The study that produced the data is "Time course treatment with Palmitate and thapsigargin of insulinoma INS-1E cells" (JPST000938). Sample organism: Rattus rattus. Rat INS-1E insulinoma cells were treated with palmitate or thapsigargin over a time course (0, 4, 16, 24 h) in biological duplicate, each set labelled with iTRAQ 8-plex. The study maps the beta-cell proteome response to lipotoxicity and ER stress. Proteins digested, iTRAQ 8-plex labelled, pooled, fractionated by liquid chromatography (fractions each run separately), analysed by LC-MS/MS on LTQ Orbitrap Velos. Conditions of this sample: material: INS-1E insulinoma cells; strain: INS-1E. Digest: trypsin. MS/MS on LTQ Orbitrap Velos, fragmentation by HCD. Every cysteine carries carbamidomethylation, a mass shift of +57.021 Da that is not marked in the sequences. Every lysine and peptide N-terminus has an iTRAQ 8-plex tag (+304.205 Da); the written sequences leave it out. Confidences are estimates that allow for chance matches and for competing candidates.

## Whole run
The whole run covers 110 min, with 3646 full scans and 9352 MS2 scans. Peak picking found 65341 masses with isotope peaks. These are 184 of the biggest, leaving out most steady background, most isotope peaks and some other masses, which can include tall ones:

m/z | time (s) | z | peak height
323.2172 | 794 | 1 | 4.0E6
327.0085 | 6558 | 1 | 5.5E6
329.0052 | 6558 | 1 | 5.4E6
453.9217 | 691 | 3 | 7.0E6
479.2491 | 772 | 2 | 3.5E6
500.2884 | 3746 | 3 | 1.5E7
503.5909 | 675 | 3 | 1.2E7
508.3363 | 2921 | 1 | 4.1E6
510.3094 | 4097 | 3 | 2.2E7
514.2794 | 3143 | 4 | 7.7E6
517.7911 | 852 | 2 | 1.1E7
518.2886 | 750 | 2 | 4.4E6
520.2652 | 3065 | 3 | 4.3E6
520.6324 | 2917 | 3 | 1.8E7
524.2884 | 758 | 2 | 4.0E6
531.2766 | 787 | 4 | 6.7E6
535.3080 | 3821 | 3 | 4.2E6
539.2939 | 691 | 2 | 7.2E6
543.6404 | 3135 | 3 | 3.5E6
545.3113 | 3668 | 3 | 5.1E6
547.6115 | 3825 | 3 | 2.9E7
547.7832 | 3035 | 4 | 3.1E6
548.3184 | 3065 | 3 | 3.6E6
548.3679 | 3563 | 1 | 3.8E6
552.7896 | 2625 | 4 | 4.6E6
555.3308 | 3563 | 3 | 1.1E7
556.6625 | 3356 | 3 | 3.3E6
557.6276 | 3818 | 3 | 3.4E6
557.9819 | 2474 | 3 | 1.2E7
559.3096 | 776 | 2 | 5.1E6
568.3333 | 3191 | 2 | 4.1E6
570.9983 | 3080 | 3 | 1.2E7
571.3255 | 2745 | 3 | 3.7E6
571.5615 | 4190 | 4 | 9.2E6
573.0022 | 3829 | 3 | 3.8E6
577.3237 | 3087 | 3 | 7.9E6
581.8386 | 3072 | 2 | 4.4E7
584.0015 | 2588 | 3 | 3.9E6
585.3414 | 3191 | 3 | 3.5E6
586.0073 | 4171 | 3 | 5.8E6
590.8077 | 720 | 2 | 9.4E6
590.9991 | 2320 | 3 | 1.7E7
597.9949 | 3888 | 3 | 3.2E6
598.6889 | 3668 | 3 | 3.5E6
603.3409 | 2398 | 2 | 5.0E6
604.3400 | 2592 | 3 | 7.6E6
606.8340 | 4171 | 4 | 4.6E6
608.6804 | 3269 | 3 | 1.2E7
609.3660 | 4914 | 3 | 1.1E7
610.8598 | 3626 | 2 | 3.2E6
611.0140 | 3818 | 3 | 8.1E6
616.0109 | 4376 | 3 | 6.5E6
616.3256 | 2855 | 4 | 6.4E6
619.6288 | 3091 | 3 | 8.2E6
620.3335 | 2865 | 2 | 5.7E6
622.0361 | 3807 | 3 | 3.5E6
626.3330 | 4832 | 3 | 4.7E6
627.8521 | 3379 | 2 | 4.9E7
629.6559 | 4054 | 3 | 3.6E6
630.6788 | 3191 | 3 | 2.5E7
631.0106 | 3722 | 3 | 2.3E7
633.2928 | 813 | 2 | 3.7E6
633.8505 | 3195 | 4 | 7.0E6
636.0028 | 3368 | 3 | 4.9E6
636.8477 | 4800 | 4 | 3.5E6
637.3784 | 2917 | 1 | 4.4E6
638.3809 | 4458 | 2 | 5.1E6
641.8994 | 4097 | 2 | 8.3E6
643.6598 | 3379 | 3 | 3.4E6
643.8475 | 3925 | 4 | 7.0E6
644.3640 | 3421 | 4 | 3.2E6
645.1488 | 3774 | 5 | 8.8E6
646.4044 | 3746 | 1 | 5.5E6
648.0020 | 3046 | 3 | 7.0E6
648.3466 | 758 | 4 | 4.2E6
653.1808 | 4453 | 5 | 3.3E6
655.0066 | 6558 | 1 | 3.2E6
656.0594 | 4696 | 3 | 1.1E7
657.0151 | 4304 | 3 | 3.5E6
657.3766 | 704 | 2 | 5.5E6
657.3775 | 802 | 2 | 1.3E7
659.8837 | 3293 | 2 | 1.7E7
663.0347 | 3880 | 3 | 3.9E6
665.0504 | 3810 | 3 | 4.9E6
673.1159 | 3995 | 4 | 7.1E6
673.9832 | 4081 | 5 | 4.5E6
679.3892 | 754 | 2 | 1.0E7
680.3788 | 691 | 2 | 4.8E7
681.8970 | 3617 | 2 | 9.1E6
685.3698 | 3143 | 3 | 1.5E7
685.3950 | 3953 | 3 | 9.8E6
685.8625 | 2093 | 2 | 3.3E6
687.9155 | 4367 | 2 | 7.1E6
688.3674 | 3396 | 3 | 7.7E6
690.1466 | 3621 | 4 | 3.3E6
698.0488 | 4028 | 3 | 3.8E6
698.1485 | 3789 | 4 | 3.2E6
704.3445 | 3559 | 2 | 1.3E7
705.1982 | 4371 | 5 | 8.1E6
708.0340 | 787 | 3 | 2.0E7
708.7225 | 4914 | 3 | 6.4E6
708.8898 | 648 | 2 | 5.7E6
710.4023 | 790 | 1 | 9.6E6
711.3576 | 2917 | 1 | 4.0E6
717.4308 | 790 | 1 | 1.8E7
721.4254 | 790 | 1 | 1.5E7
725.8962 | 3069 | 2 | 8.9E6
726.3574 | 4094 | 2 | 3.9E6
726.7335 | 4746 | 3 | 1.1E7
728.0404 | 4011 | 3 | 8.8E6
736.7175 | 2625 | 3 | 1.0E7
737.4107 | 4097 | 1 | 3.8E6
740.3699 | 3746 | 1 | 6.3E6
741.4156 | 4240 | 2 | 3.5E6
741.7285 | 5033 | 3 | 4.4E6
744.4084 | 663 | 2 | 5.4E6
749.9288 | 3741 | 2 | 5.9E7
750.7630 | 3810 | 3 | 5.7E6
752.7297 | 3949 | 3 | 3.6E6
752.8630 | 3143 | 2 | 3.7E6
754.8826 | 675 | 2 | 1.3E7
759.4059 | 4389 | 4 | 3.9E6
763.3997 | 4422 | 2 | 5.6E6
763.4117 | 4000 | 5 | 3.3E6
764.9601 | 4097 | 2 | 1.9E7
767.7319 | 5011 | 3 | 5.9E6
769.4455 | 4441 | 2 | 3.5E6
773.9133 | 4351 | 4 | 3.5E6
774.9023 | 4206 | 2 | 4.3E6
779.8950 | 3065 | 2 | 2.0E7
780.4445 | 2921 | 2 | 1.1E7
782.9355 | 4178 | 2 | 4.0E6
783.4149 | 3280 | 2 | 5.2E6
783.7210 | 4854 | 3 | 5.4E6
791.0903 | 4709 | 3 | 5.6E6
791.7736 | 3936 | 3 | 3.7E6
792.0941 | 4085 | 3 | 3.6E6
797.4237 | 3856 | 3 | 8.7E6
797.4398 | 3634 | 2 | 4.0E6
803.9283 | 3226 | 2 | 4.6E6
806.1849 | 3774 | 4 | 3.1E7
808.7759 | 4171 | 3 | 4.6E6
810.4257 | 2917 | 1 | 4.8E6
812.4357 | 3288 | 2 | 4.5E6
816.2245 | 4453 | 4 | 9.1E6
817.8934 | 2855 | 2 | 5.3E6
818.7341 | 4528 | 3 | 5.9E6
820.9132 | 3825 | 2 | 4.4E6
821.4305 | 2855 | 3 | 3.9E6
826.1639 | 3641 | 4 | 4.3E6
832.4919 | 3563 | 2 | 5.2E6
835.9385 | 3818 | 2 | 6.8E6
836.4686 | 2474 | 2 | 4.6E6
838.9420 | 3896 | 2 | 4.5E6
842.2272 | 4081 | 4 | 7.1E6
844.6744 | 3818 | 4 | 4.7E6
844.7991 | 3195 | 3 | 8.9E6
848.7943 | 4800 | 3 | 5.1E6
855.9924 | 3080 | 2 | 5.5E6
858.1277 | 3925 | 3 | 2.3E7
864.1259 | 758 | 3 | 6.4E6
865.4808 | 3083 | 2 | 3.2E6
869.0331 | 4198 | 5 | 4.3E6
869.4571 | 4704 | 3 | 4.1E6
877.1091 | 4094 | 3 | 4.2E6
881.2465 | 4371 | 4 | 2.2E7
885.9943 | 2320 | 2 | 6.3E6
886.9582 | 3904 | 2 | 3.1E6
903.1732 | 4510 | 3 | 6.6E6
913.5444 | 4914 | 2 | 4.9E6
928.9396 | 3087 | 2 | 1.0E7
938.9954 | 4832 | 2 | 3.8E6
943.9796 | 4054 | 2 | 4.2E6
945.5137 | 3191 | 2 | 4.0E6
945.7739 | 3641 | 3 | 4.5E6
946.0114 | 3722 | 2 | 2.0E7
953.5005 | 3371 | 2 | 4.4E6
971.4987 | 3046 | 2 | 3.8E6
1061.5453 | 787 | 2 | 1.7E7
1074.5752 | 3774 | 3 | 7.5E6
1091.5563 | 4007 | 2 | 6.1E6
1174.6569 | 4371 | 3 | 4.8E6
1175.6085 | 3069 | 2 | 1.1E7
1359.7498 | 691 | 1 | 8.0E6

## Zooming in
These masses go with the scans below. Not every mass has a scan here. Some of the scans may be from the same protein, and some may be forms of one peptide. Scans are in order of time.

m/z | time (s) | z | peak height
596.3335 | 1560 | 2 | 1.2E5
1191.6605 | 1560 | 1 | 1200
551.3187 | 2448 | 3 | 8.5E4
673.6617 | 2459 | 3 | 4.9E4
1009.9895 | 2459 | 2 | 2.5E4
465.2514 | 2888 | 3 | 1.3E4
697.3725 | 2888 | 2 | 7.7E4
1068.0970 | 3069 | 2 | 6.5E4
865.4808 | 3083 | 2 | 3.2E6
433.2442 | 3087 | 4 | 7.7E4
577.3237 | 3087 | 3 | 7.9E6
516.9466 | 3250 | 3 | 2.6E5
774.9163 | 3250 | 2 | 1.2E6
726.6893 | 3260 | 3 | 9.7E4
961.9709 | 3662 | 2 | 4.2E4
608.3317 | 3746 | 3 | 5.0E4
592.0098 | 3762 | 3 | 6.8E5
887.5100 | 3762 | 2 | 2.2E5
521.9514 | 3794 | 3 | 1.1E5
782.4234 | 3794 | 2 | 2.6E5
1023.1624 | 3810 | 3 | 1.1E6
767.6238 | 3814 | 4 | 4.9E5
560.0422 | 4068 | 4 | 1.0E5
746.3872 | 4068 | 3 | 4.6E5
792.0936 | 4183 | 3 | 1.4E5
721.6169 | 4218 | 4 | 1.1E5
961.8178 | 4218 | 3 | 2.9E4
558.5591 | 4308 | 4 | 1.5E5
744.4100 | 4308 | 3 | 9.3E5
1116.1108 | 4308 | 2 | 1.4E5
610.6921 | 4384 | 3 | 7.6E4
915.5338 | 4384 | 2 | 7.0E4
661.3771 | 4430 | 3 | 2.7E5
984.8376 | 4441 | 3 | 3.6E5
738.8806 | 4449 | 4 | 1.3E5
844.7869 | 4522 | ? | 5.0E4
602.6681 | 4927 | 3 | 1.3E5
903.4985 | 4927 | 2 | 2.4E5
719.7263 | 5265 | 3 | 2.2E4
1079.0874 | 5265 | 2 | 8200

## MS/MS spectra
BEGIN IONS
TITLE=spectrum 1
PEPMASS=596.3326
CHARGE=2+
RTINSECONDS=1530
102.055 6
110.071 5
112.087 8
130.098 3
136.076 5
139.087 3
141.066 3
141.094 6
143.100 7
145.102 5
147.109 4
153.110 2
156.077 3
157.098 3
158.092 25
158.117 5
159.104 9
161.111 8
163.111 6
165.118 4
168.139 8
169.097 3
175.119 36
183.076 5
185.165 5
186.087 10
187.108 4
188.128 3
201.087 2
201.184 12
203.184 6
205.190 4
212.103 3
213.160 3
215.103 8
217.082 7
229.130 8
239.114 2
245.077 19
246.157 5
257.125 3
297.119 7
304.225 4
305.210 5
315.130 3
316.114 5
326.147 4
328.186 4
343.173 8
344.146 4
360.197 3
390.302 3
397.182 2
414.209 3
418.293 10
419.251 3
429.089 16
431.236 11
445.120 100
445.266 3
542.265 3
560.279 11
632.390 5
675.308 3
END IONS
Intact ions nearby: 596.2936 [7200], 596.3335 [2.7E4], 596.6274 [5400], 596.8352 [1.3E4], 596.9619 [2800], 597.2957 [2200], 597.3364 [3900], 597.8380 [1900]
Possible sequences:
- IVDEANAR	98%
Peak annotations: y1 +R (175.119), y2 +A (246.157), y3 +N (360.197), y4 +A (431.236), y5 +E (560.279), y6 +D (675.308), b1 +I (418.293), b3 +VD (632.390), y1-NH3 (158.092), y2-NH3 (229.130), y3-NH3 (343.173), y4-NH3 (414.209), y5-H2O (542.265), a1 (390.302), ANA internal (257.125), EAN-H2O internal (297.119), EAN internal (315.130), DEA internal (316.114), VDE internal (344.146), E immonium (102.055), R-NH3 immonium (112.087), whole tag (305.210)

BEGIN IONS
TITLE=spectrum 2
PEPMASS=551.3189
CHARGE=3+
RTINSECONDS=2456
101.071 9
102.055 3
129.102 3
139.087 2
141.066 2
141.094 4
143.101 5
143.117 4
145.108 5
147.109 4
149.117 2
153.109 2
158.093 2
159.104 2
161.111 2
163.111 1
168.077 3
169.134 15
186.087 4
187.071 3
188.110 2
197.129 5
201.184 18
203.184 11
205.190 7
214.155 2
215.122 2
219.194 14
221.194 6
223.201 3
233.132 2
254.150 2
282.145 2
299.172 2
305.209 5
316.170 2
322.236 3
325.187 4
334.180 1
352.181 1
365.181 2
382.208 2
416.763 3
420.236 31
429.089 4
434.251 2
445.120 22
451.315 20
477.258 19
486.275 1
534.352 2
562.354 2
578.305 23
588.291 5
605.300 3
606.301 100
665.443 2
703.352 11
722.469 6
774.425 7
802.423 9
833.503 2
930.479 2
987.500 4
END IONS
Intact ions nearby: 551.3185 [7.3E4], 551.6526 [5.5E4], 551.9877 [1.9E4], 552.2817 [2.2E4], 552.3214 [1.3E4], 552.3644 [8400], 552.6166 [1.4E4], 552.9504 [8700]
Possible sequences:
- DGEPVQGLTK	99%
Peak annotations: y1 +K (451.315), y3 +LT (665.443), y4 +G (722.469), b1 +D (420.236), b2 +G (477.258), b3 +E (606.301), b4 +P (703.352), b5 +V (802.423), b6 +Q (930.479), b7 +G (987.500), y2-H2O (534.352), y5-NH3 (833.503), y5-H2O(2+) (416.763), b3-H2O (588.291), a3 (578.305), a5 (774.425), QG-CO internal (158.093), PV-CO internal (169.134), QG internal (186.087), GE internal (187.071), PV internal (197.129), QGL internal (299.172), PVQ internal (325.187), PVQG internal (382.208), Q immonium (101.071), E immonium (102.055), whole tag (305.209)

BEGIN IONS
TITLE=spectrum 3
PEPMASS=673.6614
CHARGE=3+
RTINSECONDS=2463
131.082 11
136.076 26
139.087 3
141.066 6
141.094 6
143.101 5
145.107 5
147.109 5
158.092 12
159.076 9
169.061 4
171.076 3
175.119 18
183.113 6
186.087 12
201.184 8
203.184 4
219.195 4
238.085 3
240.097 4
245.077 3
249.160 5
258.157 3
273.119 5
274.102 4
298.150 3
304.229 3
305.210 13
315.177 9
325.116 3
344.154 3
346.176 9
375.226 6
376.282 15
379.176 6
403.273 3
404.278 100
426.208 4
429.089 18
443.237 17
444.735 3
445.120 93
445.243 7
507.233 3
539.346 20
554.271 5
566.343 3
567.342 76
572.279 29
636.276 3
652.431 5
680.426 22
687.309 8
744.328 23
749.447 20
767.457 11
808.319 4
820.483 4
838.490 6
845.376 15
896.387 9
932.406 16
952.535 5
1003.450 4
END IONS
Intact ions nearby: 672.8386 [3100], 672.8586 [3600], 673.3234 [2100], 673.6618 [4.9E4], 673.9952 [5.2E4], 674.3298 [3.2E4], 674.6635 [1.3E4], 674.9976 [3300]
Possible sequences:
- VYISANASTGDEQGM[+15.9949]R	99%
Peak annotations: y1 +R (175.119), y3 +GM[+15.9949] (379.176), y4 +Q (507.233), y5 +E (636.276), y7 +GD (808.319), b1 +V (404.278), b2 +Y (567.342), b3 +I (680.426), b4 +S (767.457), b5 +A (838.490), b6 +N (952.535), y1-NH3 (158.092), y2-CH4SO (258.157), y3-CH4SO (315.177), y4-CH4SO (443.237), y5-CH4SO (572.279), y6-CH4SO (687.309), y7-CH4SO (744.328), y8-CH4SO (845.376), y9-CH4SO (932.406), y10-CH4SO (1003.450), b4-H2O (749.447), b5-H2O (820.483), a1 (376.282), a2 (539.346), a3 (652.431), SA-CO internal (131.082), SA-H2O internal (141.066), SA internal (159.076), AN internal (186.087), DE internal (245.077), SAN internal (273.119), TGD internal (274.102), SANA internal (344.154), Y immonium (136.076), whole tag (305.210)

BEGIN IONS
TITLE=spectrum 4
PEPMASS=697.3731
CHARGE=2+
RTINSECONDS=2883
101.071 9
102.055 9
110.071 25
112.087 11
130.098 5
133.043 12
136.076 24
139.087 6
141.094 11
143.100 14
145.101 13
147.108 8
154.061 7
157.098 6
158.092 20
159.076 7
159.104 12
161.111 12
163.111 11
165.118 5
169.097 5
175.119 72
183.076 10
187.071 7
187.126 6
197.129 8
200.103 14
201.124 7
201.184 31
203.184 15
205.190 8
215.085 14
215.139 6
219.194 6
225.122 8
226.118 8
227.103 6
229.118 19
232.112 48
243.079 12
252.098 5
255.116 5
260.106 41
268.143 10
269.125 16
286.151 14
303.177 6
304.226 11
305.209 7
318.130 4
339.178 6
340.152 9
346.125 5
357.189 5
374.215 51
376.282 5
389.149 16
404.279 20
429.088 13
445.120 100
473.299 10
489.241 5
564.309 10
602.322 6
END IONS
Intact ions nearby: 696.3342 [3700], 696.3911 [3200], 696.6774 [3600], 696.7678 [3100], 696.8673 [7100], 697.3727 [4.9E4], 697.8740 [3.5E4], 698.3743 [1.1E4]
Possible sequences:
- VCVELDAQR	99%
Peak annotations: y1 +R (175.119), y2 +Q (303.177), y3 +A (374.215), y4 +D (489.241), y5 +L (602.322), b1 +V (404.279), b2 +C (564.309), y1-NH3 (158.092), y2-NH3 (286.151), y3-NH3 (357.189), a1 (376.282), CVE internal (389.149), Q immonium (101.071), E immonium (102.055), R-NH3 immonium (112.087), C(cam) immonium (133.043), whole tag (305.209)

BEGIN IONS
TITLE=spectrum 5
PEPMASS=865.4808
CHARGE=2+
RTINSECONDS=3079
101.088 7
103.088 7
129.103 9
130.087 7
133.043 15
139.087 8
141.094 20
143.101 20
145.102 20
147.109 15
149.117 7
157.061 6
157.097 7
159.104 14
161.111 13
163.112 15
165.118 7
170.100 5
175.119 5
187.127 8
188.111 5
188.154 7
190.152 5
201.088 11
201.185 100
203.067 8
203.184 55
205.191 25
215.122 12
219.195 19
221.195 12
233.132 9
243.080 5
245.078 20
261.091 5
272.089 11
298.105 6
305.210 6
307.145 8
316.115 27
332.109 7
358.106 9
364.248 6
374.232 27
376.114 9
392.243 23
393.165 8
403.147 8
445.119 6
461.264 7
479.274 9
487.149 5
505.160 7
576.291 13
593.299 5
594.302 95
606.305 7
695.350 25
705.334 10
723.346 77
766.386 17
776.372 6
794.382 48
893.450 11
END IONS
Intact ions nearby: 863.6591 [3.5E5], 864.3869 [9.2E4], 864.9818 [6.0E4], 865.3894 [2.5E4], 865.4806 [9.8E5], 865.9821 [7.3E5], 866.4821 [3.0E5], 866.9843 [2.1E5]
Possible sequences:
- SSDEAVILCK	99%
Peak annotations: b1 +S (392.243), b2 +S (479.274), b3 +D (594.302), b4 +E (723.346), b5 +A (794.382), b6 +V (893.450), b2-H2O (461.264), b3-H2O (576.291), b4-H2O (705.334), b5-H2O (776.372), a1 (364.248), a4 (695.350), a5 (766.386), DEA-H2O internal (298.105), DEA internal (316.115), SDE internal (332.109), SDEA internal (403.147), C(cam) immonium (133.043), whole tag (305.210)

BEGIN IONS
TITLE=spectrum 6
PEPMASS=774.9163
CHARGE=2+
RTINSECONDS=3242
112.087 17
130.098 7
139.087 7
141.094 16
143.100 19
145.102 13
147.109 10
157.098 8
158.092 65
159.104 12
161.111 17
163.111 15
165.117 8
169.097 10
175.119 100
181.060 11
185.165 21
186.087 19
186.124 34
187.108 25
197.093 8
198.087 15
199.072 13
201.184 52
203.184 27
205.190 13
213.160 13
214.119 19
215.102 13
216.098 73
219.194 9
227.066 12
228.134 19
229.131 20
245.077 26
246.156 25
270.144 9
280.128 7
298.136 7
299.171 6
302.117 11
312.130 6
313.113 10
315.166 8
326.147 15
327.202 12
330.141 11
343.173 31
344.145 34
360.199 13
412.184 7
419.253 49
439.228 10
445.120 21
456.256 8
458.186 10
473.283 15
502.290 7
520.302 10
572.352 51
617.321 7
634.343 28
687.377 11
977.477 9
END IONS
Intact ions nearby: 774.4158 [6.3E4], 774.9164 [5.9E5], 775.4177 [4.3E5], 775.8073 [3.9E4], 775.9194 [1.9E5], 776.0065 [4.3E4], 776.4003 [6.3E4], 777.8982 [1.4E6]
Possible sequences:
- NTNVEDVLNAR	99%
Peak annotations: y1 +R (175.119), y2 +A (246.156), y3 +N (360.199), y4 +L (473.283), y5 +V (572.352), y6 +D (687.377), b1 +N (419.253), b2 +T (520.302), b3 +N (634.343), b6 +VED (977.477), y1-NH3 (158.092), y2-NH3 (229.131), y3-NH3 (343.173), y4-NH3 (456.256), b2-H2O (502.290), b3-NH3 (617.321), LNA internal (299.171), TNV internal (315.166), VLN internal (327.202), VED internal (344.145), NVED internal (458.186), R-NH3 immonium (112.087)

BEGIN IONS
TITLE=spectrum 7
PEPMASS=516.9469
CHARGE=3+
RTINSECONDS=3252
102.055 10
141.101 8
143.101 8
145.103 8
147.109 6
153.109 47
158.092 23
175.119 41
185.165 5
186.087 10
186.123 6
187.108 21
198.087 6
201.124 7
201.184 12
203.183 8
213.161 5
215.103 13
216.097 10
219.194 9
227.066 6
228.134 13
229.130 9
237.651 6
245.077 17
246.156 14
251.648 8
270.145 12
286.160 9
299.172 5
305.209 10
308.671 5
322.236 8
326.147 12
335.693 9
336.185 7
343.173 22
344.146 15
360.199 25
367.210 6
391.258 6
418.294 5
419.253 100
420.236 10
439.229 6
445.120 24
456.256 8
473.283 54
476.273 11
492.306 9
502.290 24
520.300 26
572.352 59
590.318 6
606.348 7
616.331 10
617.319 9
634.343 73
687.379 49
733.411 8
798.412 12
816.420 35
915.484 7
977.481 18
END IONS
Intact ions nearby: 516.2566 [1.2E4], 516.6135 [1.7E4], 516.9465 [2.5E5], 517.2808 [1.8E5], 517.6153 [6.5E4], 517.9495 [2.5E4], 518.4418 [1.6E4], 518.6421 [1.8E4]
Same neutral mass as scan 6, in a different charge state and at about the same time. Recurring here: that scan's b3, b6, y1, y2, y3, y4, y5 and y6.
Possible sequences:
- NTNVEDVLNAR	99%
Peak annotations: y1 +R (175.119), y2 +A (246.156), y3 +N (360.199), y4 +L (473.283), y5 +V (572.352), y6 +D (687.379), y7 +E (816.420), y8 +V (915.484), b1 +N (419.253), b2 +T (520.300), b3 +N (634.343), b4 +V (733.411), b6 +ED (977.481), y1-NH3 (158.092), y2-NH3 (229.130), y3-NH3 (343.173), y4-NH3 (456.256), y7-H2O (798.412), b2-H2O (502.290), b3-H2O (616.331), b3-NH3 (617.319), a1 (391.258), a2 (492.306), a3 (606.348), VL-CO internal (185.165), NA internal (186.087), DV-CO internal (187.108), TN-H2O internal (198.087), VL internal (213.161), DV internal (215.103), TN internal (216.097), ED-H2O internal (227.066), LN internal (228.134), ED internal (245.077), LNA internal (299.172), VED internal (344.146), E immonium (102.055), whole tag (305.209)

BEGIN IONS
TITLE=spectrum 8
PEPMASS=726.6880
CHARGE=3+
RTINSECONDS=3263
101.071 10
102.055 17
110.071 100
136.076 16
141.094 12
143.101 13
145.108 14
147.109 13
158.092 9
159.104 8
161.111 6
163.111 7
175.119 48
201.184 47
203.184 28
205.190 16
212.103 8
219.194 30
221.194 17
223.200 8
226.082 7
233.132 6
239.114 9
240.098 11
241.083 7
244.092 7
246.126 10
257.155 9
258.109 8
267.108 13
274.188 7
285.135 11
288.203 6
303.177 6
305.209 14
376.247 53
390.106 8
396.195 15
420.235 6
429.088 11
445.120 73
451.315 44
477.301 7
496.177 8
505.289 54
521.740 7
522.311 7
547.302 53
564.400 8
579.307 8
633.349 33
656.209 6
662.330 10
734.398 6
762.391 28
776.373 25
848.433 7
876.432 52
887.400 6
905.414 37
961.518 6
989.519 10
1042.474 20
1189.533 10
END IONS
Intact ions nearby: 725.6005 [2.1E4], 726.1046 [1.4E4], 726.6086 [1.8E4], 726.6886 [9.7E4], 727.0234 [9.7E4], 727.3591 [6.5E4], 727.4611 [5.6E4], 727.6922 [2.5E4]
Possible sequences:
- AEQENLFHENDCIVR	99%
Peak annotations: y1 +R (175.119), y2 +V (274.188), y4 +CI (547.302), y5 +D (662.330), y6 +N (776.373), y7 +E (905.414), y8 +H (1042.474), y8(2+) (521.740), y9 +F (1189.533), b1 +A (376.247), b2 +E (505.289), b3 +Q (633.349), b4 +E (762.391), b5 +N (876.432), b6 +L (989.519), y1-NH3 (158.092), y7-H2O (887.400), a2 (477.301), a4 (734.398), a5 (848.433), a6 (961.518), EN-H2O internal (226.082), HE-CO internal (239.114), EQ-H2O internal (240.098), EN internal (244.092), EQ internal (258.109), HE internal (267.108), FH internal (285.135), NDC internal (390.106), HEND internal (496.177), Q immonium (101.071), E immonium (102.055), H immonium (110.071), whole tag (305.209)

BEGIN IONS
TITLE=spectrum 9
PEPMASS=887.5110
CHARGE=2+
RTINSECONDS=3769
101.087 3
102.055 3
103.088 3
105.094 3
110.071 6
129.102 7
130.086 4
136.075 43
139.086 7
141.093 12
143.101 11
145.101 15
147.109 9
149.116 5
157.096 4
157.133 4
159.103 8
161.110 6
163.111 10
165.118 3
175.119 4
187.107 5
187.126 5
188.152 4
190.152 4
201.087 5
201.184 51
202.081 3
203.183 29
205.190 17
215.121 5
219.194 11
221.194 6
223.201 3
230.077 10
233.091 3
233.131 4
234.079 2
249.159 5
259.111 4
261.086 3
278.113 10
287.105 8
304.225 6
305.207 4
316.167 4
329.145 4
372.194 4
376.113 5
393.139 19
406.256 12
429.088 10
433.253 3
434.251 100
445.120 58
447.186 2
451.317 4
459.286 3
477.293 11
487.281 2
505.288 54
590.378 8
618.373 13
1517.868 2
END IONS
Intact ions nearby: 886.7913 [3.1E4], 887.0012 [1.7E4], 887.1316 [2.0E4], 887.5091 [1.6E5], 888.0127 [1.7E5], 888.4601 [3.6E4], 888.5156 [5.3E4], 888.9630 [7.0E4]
Possible sequences:
- EAIYNDVLTK	90%
Peak annotations: y1 +K (451.317), b1 +E (434.251), b2 +A (505.288), b3 +I (618.373), b2-H2O (487.281), a1 (406.256), a2 (477.293), a3 (590.378), NDV internal (329.145), YND internal (393.139), E immonium (102.055), Y immonium (136.075)

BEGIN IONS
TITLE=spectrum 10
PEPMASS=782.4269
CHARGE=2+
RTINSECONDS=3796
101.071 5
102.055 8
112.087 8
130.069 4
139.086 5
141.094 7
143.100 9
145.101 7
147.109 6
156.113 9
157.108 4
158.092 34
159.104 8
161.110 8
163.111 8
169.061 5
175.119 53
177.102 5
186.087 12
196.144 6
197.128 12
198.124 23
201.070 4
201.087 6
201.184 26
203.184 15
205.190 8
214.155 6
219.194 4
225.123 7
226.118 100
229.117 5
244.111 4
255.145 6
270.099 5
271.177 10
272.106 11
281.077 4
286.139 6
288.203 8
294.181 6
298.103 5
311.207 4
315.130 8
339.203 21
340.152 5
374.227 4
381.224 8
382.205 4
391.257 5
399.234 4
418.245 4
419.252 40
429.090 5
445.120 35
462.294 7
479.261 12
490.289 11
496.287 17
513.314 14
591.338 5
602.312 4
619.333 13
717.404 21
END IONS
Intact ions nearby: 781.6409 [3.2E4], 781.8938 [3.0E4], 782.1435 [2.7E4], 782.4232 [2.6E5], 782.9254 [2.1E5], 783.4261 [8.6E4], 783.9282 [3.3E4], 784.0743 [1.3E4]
Possible sequences:
- NAELDGFPQLR	99%
Peak annotations: y1 +R (175.119), y2 +L (288.203), y4 +PQ (513.314), y6 +GF (717.404), b1 +N (419.252), b2 +A (490.289), b3 +E (619.333), y1-H2O (157.108), y1-NH3 (158.092), y2-NH3 (271.177), y3-NH3 (399.234), y4-NH3 (496.287), b3-NH3 (602.312), a1 (391.257), a2 (462.294), a3 (591.338), LDG internal (286.139), PQL internal (339.203), Q immonium (101.071), E immonium (102.055), R-NH3 immonium (112.087)

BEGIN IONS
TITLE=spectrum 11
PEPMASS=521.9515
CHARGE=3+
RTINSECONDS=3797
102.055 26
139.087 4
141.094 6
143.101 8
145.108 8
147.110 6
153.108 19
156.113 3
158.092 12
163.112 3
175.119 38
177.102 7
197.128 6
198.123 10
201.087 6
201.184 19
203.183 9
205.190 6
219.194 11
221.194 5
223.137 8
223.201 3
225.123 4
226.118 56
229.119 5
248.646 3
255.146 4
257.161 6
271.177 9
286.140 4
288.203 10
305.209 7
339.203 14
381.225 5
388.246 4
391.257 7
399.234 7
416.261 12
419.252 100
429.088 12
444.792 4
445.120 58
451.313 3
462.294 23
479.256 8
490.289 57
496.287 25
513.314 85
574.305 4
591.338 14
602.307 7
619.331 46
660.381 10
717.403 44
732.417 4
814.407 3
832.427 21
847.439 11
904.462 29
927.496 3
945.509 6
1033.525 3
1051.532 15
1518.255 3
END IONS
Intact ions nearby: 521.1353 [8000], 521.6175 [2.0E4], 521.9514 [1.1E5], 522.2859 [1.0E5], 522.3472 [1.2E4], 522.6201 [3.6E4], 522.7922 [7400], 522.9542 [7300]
The same neutral mass as scan 10, in a different charge state and at about the same time. Shared peaks include scan 10's b1, b2, b3, y1, y2, y4 and y6.
Possible sequences:
- NAELDGFPQLR	99%
Peak annotations: y1 +R (175.119), y2 +L (288.203), y3 +Q (416.261), y4 +P (513.314), y4(2+) (257.161), y5 +F (660.381), y6 +G (717.403), y7 +D (832.427), y8 +L (945.509), b1 +N (419.252), b2 +A (490.289), b3 +E (619.331), b4 +L (732.417), b5 +D (847.439), b6 +G (904.462), b7 +F (1051.532), y1-NH3 (158.092), y2-NH3 (271.177), y3-NH3 (399.234), y4-NH3 (496.287), y4-NH3(2+) (248.646), y7-H2O (814.407), y8-H2O (927.496), b3-NH3 (602.307), b7-H2O (1033.525), a1 (391.257), a2 (462.294), a3 (591.338), PQ-CO internal (198.123), AE internal (201.087), PQ internal (226.118), LD internal (229.119), LDG internal (286.140), PQL internal (339.203), E immonium (102.055), whole tag (305.209)

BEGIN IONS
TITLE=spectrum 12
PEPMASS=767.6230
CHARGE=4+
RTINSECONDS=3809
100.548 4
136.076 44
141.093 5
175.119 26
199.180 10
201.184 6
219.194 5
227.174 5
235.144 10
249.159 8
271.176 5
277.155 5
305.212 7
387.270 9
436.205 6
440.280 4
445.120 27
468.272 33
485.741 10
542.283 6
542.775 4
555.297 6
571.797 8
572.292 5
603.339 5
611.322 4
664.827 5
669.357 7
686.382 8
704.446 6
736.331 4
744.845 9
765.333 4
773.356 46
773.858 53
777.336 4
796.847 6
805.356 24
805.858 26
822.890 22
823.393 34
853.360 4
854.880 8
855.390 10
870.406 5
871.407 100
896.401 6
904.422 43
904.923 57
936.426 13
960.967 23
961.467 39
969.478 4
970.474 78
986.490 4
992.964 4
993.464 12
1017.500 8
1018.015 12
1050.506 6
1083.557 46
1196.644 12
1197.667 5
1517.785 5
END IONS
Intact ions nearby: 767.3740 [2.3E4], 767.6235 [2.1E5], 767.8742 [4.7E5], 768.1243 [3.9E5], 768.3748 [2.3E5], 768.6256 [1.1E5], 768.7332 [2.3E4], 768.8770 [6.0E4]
Possible sequences:
- YSNSDVIIYVGCGERGNEM[+15.9949]SEVLR	99%
Peak annotations: y1 +R (175.119), y3 +VL (387.270), y5 +SE (603.339), y8 +NEM[+15.9949] (993.464), y14(2+) (805.356), y15(2+) +V (854.880), y16(2+) +Y (936.426), y17(2+) +I (992.964), b1 +Y (468.272), b3 +SN (669.357), b5 +SD (871.407), b6 +V (970.474), b7 +I (1083.557), b8 +I (1196.644), y2-NH3 (271.176), y6-CH4SO (686.382), y9-CH4SO (986.490), y14-CH4SO(2+) (773.356), y14-NH3(2+) (796.847), y15-CH4SO(2+) (822.890), y16-CH4SO(2+) (904.422), y17-CH4SO(2+) (960.967), a1 (440.280), II-CO internal (199.180), II internal (227.174), IY-CO internal (249.159), IY internal (277.155), Y immonium (136.076), whole tag (305.212), y14-CH4SO(2+)+i (773.858), y14(2+)+i (805.858), y15-CH4SO(2+)+i (823.393), y15(2+)+i (855.390), y16-CH4SO(2+)+i (904.923), y17-CH4SO(2+)+i (961.467), b8+i (1197.667)

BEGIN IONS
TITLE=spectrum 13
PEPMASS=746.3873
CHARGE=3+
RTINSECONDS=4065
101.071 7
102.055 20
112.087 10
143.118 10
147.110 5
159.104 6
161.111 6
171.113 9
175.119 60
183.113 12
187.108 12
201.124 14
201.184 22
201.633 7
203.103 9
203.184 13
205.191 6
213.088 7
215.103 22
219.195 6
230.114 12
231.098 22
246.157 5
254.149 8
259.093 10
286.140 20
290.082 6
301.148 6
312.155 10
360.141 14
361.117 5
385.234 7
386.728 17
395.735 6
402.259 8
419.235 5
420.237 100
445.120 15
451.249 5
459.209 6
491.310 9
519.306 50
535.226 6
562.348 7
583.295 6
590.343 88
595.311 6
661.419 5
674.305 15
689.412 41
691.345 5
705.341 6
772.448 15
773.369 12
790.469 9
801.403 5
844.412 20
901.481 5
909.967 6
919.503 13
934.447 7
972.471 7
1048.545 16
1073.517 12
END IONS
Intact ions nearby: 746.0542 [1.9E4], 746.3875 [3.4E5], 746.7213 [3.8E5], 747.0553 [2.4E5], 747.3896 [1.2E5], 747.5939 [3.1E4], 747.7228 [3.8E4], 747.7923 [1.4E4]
Possible sequences:
- DVAVTEEVTQAVCEARR	99%
Peak annotations: y1 +R (175.119), y3 +AR (402.259), y3(2+) (201.633), y5 +CE (691.345), y10(2+) (595.311), b1 +D (420.237), b2 +V (519.306), b3 +A (590.343), b4 +V (689.412), b5 +T (790.469), b6 +E (919.503), b7 +E (1048.545), y3-NH3 (385.234), y5-NH3 (674.305), y6-NH3 (773.369), y7-NH3 (844.412), y8-NH3 (972.471), y9-NH3 (1073.517), b5-H2O (772.448), b6-H2O (901.481), a2 (491.310), a3 (562.348), a4 (661.419), VA-CO internal (143.118), VA internal (171.113), VT-H2O internal (183.113), VT internal (201.124), TE-CO internal (203.103), TE-H2O internal (213.088), TQ internal (230.114), TE internal (231.098), EE internal (259.093), CE internal (290.082), TQA internal (301.148), TEE internal (360.141), CEA internal (361.117), VTEE internal (459.209), Q immonium (101.071), E immonium (102.055), R-NH3 immonium (112.087)

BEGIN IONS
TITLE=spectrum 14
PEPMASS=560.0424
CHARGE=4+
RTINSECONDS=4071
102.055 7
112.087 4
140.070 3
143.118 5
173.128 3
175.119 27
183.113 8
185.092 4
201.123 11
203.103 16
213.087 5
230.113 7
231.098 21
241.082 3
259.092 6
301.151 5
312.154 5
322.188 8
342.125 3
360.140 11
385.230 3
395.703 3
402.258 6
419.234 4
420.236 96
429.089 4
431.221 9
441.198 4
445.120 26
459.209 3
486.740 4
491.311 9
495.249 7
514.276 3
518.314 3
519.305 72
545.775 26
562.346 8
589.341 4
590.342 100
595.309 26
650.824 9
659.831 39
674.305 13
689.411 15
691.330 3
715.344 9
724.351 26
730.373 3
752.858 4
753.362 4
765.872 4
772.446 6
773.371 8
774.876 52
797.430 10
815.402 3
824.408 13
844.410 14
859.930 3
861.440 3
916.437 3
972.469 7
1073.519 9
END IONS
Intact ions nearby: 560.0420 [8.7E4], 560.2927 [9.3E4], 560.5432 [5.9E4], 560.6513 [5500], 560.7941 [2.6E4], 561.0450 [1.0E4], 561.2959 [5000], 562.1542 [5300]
Same neutral mass as scan 13, in a different charge state and at about the same time. The peaks in common include that scan's b1, b2, b3, b4, y1, y3, y5 and y10(2+).
Possible sequences:
- DVAVTEEVTQAVCEARR	99%
Peak annotations: y1 +R (175.119), y3 +AR (402.258), y5 +CE (691.330), y6(2+) +V (395.703), y7 +A (861.440), y7(2+) (431.221), y8(2+) +Q (495.249), y9(2+) +T (545.775), y10(2+) +V (595.309), y11(2+) +E (659.831), y12(2+) +E (724.351), y13(2+) +T (774.876), y14(2+) +V (824.408), y15(2+) +A (859.930), b1 +D (420.236), b2 +V (519.305), b3 +A (590.342), b4 +V (689.411), y3-NH3 (385.230), y4-NH3 (514.276), y5-NH3 (674.305), y6-NH3 (773.371), y7-NH3 (844.410), y8-NH3 (972.469), y8-NH3(2+) (486.740), y9-NH3 (1073.519), y11-H2O(2+) (650.824), y12-H2O(2+) (715.344), y13-H2O(2+) (765.872), y14-H2O(2+) (815.402), b5-H2O (772.446), a2 (491.311), a3 (562.346), VT-CO internal (173.128), VT-H2O internal (183.113), VT internal (201.123), TE-CO internal (203.103), TE-H2O internal (213.087), TQ internal (230.113), TE internal (231.098), EE-H2O internal (241.082), EE internal (259.092), TQA internal (301.151), TEE-H2O internal (342.125), TEE internal (360.140), VTEE internal (459.209), E immonium (102.055), R-NH3 immonium (112.087)

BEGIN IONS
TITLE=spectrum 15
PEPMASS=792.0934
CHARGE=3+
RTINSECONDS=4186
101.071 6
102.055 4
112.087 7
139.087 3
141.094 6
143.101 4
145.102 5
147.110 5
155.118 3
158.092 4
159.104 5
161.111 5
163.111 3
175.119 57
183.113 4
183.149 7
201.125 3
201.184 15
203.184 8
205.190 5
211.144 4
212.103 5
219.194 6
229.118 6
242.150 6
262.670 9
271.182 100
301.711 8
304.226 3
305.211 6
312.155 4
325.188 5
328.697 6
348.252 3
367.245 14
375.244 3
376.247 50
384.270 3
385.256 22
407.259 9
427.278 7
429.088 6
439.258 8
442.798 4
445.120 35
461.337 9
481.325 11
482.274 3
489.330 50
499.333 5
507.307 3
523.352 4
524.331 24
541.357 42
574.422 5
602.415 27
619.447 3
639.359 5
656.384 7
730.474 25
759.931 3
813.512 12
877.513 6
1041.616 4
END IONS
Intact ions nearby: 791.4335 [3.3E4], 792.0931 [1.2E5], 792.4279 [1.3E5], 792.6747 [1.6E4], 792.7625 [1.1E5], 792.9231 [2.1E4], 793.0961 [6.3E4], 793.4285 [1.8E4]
Possible sequences:
- ALLQM[+15.9949]VEVAGAAEDDPLRR	90%
Peak annotations: y1 +R (175.119), y4 +PLR (541.357), y4(2+) (271.182), y5 +D (656.384), y5(2+) (328.697), b1 +A (376.247), b2 +L (489.330), b3 +L (602.415), b4 +Q (730.474), b5 +M[+15.9949] (877.513), y1-NH3 (158.092), y3-NH3 (427.278), y4-H2O (523.352), y4-NH3 (524.331), y4-NH3(2+) (262.670), y5-NH3 (639.359), b5-CH4SO (813.512), b7-CH4SO (1041.616), a1 (348.252), a2 (461.337), a3 (574.422), PL-CO internal (183.149), VE-CO internal (201.125), PL internal (211.144), VE internal (229.118), LQ internal (242.150), PLR internal (367.245), DPLR internal (482.274), Q immonium (101.071), E immonium (102.055), R-NH3 immonium (112.087), whole tag (305.211)

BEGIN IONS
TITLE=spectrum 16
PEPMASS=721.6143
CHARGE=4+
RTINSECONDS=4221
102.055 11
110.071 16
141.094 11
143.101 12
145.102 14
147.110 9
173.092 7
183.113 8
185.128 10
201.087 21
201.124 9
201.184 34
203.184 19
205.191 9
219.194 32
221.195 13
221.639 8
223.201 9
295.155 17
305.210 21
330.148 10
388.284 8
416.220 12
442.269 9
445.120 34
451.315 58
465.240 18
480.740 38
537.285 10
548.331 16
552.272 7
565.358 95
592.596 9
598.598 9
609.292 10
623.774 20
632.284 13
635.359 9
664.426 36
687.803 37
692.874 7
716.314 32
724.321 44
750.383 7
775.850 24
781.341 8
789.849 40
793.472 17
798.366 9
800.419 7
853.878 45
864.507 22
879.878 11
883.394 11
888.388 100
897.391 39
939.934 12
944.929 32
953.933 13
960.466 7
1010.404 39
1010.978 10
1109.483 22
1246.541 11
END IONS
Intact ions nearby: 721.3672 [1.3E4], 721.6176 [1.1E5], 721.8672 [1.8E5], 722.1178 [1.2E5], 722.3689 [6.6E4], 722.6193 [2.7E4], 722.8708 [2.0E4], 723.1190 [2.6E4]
Possible sequences:
- CSGN[+0.9840]GGGDVHQGFQSLLAEVNK	99%
Peak annotations: y1 +K (451.315), y2 +N (565.358), y3 +V (664.426), y4 +E (793.472), y5 +A (864.507), b1 +C (465.240), b2 +S (552.272), b3 +G (609.292), b4 +N[+0.9840] (724.321), b5 +G (781.341), b8 +GGD (1010.404), b9 +V (1109.483), b10 +H (1246.541), b10(2+) (623.774), b11(2+) +Q (687.803), b12(2+) +G (716.314), b13(2+) +F (789.849), b14(2+) +Q (853.878), b15(2+) +S (897.391), b16(2+) +L (953.933), y2-NH3 (548.331), b15-H2O(2+) (888.388), b16-H2O(2+) (944.929), AE-CO internal (173.092), SL-H2O internal (183.113), LA internal (185.128), AE internal (201.087), SL internal (201.124), QSLL internal (442.269), E immonium (102.055), H immonium (110.071), whole tag (305.210)

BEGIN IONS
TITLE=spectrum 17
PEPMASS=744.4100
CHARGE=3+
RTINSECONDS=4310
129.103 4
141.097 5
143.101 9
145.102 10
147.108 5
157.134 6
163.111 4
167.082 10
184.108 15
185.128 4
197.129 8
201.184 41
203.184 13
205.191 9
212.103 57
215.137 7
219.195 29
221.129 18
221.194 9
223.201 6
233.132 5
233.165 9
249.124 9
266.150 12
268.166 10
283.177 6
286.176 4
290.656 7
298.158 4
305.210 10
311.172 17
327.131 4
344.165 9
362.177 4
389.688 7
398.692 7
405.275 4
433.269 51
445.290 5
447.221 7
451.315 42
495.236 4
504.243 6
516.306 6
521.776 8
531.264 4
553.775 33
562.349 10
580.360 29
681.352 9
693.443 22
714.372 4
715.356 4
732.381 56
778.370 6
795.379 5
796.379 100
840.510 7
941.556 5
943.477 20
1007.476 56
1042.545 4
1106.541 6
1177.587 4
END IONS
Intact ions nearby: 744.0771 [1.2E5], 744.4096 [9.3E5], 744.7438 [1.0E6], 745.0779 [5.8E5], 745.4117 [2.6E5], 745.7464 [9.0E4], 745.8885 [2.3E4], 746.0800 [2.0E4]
Possible sequences:
- QM[+15.9949]TDPNVALTFLEK	99%
Peak annotations: y1 +K (451.315), y2 +E (580.360), y3 +L (693.443), y4 +F (840.510), y5 +T (941.556), b1 +Q (433.269), b3 +M[+15.9949]T (681.352), b4 +D (796.379), b6 +PN (1007.476), b7 +V (1106.541), b8 +A (1177.587), y2-H2O (562.349), b2-CH4SO (516.306), b4-CH4SO (732.381), b4-H2O (778.370), b6-CH4SO (943.477), b7-CH4SO (1042.545), a1 (405.275), ALT-H2O internal (268.166), ALT internal (286.176), PNV internal (311.172), DPN internal (327.131), whole tag (305.210)

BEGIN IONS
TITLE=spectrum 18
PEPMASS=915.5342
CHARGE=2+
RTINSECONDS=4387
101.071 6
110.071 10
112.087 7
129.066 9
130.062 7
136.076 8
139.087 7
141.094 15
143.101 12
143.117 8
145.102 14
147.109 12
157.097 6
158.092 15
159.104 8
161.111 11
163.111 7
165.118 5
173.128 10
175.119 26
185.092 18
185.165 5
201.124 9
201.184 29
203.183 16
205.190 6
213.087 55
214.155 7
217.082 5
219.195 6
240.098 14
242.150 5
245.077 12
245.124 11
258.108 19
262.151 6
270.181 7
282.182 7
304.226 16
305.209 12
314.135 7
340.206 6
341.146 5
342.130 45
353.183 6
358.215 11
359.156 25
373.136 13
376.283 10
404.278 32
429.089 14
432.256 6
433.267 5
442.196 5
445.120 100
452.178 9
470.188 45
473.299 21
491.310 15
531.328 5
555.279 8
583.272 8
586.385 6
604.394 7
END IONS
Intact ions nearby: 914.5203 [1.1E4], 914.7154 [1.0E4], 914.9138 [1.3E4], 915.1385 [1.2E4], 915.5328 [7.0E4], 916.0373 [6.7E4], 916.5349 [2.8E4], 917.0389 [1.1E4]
Possible sequences:
- VSLLPDEQIVGISR	99%
Peak annotations: y1 +R (175.119), y2 +S (262.151), y4 +GI (432.256), y5 +V (531.328), b1 +V (404.278), b2 +S (491.310), b3 +L (604.394), y1-NH3 (158.092), y2-NH3 (245.124), y3-NH3 (358.215), b2-H2O (473.299), b3-H2O (586.385), a1 (376.283), Q immonium (101.071), R-NH3 immonium (112.087), whole tag (305.209)

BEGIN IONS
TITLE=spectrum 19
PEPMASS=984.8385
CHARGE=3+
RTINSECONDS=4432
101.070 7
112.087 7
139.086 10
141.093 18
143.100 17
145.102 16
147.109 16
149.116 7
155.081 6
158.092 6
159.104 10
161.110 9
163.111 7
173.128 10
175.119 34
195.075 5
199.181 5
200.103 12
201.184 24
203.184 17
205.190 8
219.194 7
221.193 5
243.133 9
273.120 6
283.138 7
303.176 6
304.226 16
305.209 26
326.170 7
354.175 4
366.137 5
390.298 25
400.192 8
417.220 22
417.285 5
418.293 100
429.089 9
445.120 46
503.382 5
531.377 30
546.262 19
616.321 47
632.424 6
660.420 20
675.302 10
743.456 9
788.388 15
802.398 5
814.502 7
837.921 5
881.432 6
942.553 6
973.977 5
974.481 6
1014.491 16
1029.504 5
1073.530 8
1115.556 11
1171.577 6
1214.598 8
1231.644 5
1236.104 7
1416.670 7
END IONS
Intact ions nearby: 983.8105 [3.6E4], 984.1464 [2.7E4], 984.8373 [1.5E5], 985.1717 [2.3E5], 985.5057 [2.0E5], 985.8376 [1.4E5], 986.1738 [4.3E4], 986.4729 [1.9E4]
Possible sequences:
- ILEM[+15.9949]AQANSAGISDTVSRLEENQR	99%
Peak annotations: y1 +R (175.119), y2 +Q (303.176), y3 +N (417.220), y4 +E (546.262), y5 +E (675.302), y6 +L (788.388), y10 (1231.644), y10(2+) (616.321), y14(2+) (802.398), y15(2+) +A (837.921), y16(2+) +S (881.432), y18(2+) +AN (973.977), y20(2+) +AQ (1073.530), b1 +I (418.293), b2 +L (531.377), b3 +E (660.420), y1-NH3 (158.092), y3-NH3 (400.192), y8-NH3 (1014.491), y10-NH3 (1214.598), y12-NH3 (1416.670), y19-NH3(2+) (1029.504), b4-CH4SO (743.456), b5-CH4SO (814.502), b6-CH4SO (942.553), a1 (390.298), a2 (503.382), a3 (632.424), AQ internal (200.103), LE internal (243.133), ANS internal (273.120), Q immonium (101.070), R-NH3 immonium (112.087), whole tag (305.209), y18(2+)+i (974.481)

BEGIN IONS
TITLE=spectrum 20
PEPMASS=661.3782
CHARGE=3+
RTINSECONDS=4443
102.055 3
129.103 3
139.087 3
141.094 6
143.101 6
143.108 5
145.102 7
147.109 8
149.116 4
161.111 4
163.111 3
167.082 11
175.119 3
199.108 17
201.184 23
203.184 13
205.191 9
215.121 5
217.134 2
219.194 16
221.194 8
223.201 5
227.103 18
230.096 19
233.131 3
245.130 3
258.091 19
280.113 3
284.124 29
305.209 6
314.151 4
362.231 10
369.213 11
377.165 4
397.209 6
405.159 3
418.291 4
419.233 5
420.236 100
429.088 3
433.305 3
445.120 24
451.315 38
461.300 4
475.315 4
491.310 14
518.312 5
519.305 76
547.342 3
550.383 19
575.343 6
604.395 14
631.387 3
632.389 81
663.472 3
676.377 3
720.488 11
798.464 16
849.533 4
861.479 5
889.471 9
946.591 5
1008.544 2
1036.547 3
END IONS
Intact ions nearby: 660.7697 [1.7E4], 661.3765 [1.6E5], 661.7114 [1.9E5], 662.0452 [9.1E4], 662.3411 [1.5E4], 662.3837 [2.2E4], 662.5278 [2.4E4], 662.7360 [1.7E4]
Possible sequences:
- DVLPCFPEGLVK	99%
Peak annotations: y1 +K (451.315), y2 +V (550.383), y3 +L (663.472), y4 +G (720.488), y5 +E (849.533), y6 +P (946.591), b1 +D (420.236), b2 +V (519.305), b3 +L (632.389), b5 +PC (889.471), b6 +F (1036.547), y1-H2O (433.305), a2 (491.310), a3 (604.395), a5 (861.479), a6 (1008.544), PE-CO internal (199.108), FP-CO internal (217.134), PE internal (227.103), PC-CO internal (230.096), FP internal (245.130), PC internal (258.091), PEG internal (284.124), PEGL internal (397.209), PCF internal (405.159), E immonium (102.055), whole tag (305.209)

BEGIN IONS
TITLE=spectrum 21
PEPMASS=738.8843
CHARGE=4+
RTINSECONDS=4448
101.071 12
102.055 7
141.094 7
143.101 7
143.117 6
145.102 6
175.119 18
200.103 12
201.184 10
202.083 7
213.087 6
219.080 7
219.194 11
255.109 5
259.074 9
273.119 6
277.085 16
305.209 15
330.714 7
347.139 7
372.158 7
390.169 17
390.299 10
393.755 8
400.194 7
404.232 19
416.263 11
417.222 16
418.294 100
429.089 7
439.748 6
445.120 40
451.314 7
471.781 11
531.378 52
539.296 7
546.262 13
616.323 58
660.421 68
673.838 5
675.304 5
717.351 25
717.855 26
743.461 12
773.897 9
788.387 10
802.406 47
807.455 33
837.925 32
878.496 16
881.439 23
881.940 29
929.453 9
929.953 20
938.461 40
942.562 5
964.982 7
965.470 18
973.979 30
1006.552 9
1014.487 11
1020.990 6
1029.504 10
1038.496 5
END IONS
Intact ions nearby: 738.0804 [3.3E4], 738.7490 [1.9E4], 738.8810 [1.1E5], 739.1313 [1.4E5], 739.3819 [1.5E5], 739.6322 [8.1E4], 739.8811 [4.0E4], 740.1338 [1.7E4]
Same neutral mass as scan 19, in a different charge state and at about the same time. Recurring here: scan 19's y4, y5, y6, y10(2+), y14(2+), y15(2+), y16(2+) and y18(2+).
Possible sequences:
- ILEM[+15.9949]AQANSAGISDTVSRLEENQR	90%
Peak annotations: y1 +R (175.119), y3 +NQ (417.222), y4 +E (546.262), y5 +E (675.304), y6 +L (788.387), y10(2+) (616.323), y11(2+) +D (673.838), y12(2+) +S (717.351), y13(2+) +I (773.897), y14(2+) +G (802.406), y15(2+) +A (837.925), y16(2+) +S (881.439), y17(2+) +N (938.461), y18(2+) +A (973.979), b1 +I (418.294), b2 +L (531.378), b3 +E (660.421), b4 +M[+15.9949] (807.455), b5 +A (878.496), b6 +Q (1006.552), y3-NH3 (400.194), y8-NH3 (1014.487), y17-H2O(2+) (929.453), y17-NH3(2+) (929.953), y18-H2O(2+) (964.982), y18-NH3(2+) (965.470), y19-NH3(2+) (1029.504), b4-CH4SO (743.461), b6-CH4SO (942.562), a1 (390.299), AQ internal (200.103), NS internal (202.083), M[+15.9949]A internal (219.080), ANS-H2O internal (255.109), EM[+15.9949]-H2O internal (259.074), ANS internal (273.119), EM[+15.9949] internal (277.085), M[+15.9949]AQ internal (347.139), ENQ internal (372.158), LEM[+15.9949] internal (390.169), Q immonium (101.071), E immonium (102.055), whole tag (305.209), y12(2+)+i (717.855), y16(2+)+i (881.940)

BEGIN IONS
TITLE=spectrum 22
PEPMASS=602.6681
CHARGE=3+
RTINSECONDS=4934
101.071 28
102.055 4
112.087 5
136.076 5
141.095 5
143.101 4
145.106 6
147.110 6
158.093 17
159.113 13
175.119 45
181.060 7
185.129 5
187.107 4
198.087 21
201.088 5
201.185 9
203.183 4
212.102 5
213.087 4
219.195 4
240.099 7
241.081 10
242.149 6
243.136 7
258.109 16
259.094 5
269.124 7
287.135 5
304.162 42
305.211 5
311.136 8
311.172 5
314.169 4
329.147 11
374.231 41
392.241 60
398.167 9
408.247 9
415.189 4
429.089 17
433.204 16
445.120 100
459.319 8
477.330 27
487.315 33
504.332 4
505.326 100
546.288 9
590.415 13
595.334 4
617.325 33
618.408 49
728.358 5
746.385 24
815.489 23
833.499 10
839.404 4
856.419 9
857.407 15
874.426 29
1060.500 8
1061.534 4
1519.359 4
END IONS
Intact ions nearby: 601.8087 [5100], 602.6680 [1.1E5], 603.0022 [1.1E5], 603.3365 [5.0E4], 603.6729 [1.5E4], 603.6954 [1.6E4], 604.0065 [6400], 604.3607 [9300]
Possible sequences:
- SLLQSVQEALEER	99%
Peak annotations: y1 +R (175.119), y2 +E (304.162), y3 +E (433.204), y4 +L (546.288), y5 +A (617.325), y7 +QE (874.426), b1 +S (392.241), b2 +L (505.326), b3 +L (618.408), b5 +QS (833.499), y1-NH3 (158.093), y2-NH3 (287.135), y3-H2O (415.189), y6-H2O (728.358), y7-H2O (856.419), y7-NH3 (857.407), b2-H2O (487.315), b5-H2O (815.489), a2 (477.330), a3 (590.415), SV-CO internal (159.113), AL internal (185.129), SV internal (187.107), EA internal (201.088), QE-H2O internal (240.099), EE-H2O internal (241.081), LQ internal (242.149), LE internal (243.136), QE internal (258.109), EE internal (259.094), QEA-H2O internal (311.136), EAL internal (314.169), QEA internal (329.147), Q immonium (101.071), E immonium (102.055), R-NH3 immonium (112.087), whole tag (305.211)

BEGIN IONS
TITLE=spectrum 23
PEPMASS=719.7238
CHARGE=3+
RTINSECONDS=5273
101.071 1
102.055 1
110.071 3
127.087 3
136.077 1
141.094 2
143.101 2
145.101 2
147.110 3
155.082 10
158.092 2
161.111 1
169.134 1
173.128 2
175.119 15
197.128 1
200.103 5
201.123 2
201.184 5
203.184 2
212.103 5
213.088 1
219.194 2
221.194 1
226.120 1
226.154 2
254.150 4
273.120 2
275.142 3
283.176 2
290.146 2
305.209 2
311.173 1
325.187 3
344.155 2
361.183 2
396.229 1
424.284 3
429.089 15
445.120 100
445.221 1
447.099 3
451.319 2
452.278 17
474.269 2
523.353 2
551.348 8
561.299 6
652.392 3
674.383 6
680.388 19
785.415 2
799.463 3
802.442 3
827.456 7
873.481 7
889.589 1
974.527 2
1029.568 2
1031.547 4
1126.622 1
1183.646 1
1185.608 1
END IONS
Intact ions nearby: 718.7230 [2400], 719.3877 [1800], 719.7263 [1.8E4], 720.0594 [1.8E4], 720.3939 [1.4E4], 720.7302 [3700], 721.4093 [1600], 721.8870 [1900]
Possible sequences:
- FVEFFGPGVAQLSIADR	99%
Peak annotations: y1 +R (175.119), y2 +D (290.146), y3 +A (361.183), y4 +I (474.269), y5 +S (561.299), y6 +L (674.383), y7 +Q (802.442), y8 +A (873.481), y10 +GV (1029.568), y11 +P (1126.622), y12 +G (1183.646), b1 +F (452.278), b2 +V (551.348), b3 +E (680.388), b4 +F (827.456), b5 +F (974.527), b6 +G (1031.547), y1-NH3 (158.092), y2-NH3 (273.120), y3-NH3 (344.155), y7-NH3 (785.415), a1 (424.284), a2 (523.353), a3 (652.392), a4 (799.463), GPG internal (212.103), PGV internal (254.150), GPGV internal (311.173), PGVA internal (325.187), Q immonium (101.071), E immonium (102.055), whole tag (305.209)

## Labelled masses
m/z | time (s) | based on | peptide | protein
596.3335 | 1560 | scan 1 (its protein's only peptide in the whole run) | IVDEANAR | Dusp23 (rests on one peptide)
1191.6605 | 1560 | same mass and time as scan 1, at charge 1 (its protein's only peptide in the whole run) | IVDEANAR | Dusp23 (rests on one peptide)
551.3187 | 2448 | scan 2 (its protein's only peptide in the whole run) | DGEPVQGLTK | Man2c1 (rests on one peptide)
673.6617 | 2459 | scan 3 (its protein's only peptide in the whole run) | VYISANASTGDEQGM[+15.9949]R | Tab2 (rests on one peptide)
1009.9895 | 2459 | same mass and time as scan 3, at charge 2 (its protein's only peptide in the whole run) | VYISANASTGDEQGM[+15.9949]R | Tab2 (rests on one peptide)
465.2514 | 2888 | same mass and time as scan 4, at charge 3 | VCVELDAQR | Golga4
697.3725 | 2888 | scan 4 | VCVELDAQR | Golga4
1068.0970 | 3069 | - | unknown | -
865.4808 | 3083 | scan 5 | SSDEAVILCK | Psmd13
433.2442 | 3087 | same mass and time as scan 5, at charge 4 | SSDEAVILCK | Psmd13
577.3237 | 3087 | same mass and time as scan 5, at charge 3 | SSDEAVILCK | Psmd13
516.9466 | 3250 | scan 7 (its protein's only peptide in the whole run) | NTNVEDVLNAR | Ccdc43 (rests on one peptide)
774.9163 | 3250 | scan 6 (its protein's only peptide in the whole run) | NTNVEDVLNAR | Ccdc43 (rests on one peptide)
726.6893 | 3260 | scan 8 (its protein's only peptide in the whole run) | AEQENLFHENDCIVR | Pard3 (rests on one peptide)
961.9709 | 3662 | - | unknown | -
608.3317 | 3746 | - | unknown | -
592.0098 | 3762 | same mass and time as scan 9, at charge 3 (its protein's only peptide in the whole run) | EAIYNDVLTK | Atrx (rests on one peptide)
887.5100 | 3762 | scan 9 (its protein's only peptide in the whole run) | EAIYNDVLTK | Atrx (rests on one peptide)
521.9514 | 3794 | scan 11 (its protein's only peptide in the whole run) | NAELDGFPQLR | Ksr2 (rests on one peptide)
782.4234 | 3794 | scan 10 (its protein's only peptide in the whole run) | NAELDGFPQLR | Ksr2 (rests on one peptide)
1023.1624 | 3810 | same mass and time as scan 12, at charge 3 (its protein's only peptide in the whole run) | YSNSDVIIYVGCGERGNEM[+15.9949]SEVLR | Atp6v1a (rests on one peptide)
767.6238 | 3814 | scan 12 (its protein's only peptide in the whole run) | YSNSDVIIYVGCGERGNEM[+15.9949]SEVLR | Atp6v1a (rests on one peptide)
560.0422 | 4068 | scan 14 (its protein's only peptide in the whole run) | DVAVTEEVTQAVCEARR | Fblim1 (rests on one peptide)
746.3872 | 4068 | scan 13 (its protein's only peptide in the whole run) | DVAVTEEVTQAVCEARR | Fblim1 (rests on one peptide)
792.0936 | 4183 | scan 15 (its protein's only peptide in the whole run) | ALLQM[+15.9949]VEVAGAAEDDPLRR | Slc4a2 (rests on one peptide)
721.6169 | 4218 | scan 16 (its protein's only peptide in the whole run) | CSGN[+0.9840]GGGDVHQGFQSLLAEVNK | Serpinb6a (rests on one peptide)
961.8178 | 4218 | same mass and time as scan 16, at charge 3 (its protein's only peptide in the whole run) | CSGN[+0.9840]GGGDVHQGFQSLLAEVNK | Serpinb6a (rests on one peptide)
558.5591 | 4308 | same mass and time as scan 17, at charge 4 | QM[+15.9949]TDPNVALTFLEK | Psmd13
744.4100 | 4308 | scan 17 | QM[+15.9949]TDPNVALTFLEK | Psmd13
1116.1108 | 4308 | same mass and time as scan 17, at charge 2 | QM[+15.9949]TDPNVALTFLEK | Psmd13
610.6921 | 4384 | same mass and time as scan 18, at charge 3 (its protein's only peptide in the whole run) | VSLLPDEQIVGISR | Syt12 (rests on one peptide)
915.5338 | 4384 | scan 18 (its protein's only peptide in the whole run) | VSLLPDEQIVGISR | Syt12 (rests on one peptide)
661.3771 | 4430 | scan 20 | DVLPCFPEGLVK | a variant or close relative of Rrp12
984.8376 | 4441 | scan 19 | ILEM[+15.9949]AQANSAGISDTVSRLEENQR | Golga4
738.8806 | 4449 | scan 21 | ILEM[+15.9949]AQANSAGISDTVSRLEENQR | Golga4
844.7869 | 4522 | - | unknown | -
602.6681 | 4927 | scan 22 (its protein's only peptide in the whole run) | SLLQSVQEALEER | Map4k2 (rests on one peptide)
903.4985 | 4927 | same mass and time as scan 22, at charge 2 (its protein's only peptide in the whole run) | SLLQSVQEALEER | Map4k2 (rests on one peptide)
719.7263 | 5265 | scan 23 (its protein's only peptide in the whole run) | FVEFFGPGVAQLSIADR | Aco1 (rests on one peptide)
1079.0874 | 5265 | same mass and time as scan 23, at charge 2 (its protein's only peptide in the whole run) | FVEFFGPGVAQLSIADR | Aco1 (rests on one peptide)

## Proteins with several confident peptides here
- Scans 4, 19 and 21: 2 peptides of Golgin subfamily A member 4 (Golga4, Q5U4E6, Rattus norvegicus). These scans cover residues 898-906 and 1044-1067 of its 2259 residues.
- Scans 5 and 17: 2 peptides of 26S proteasome non-ATPase regulatory subunit 13 (Psmd13, B0BN93, Rattus norvegicus). These scans cover residues 86-99 and 106-115 of its 376 residues.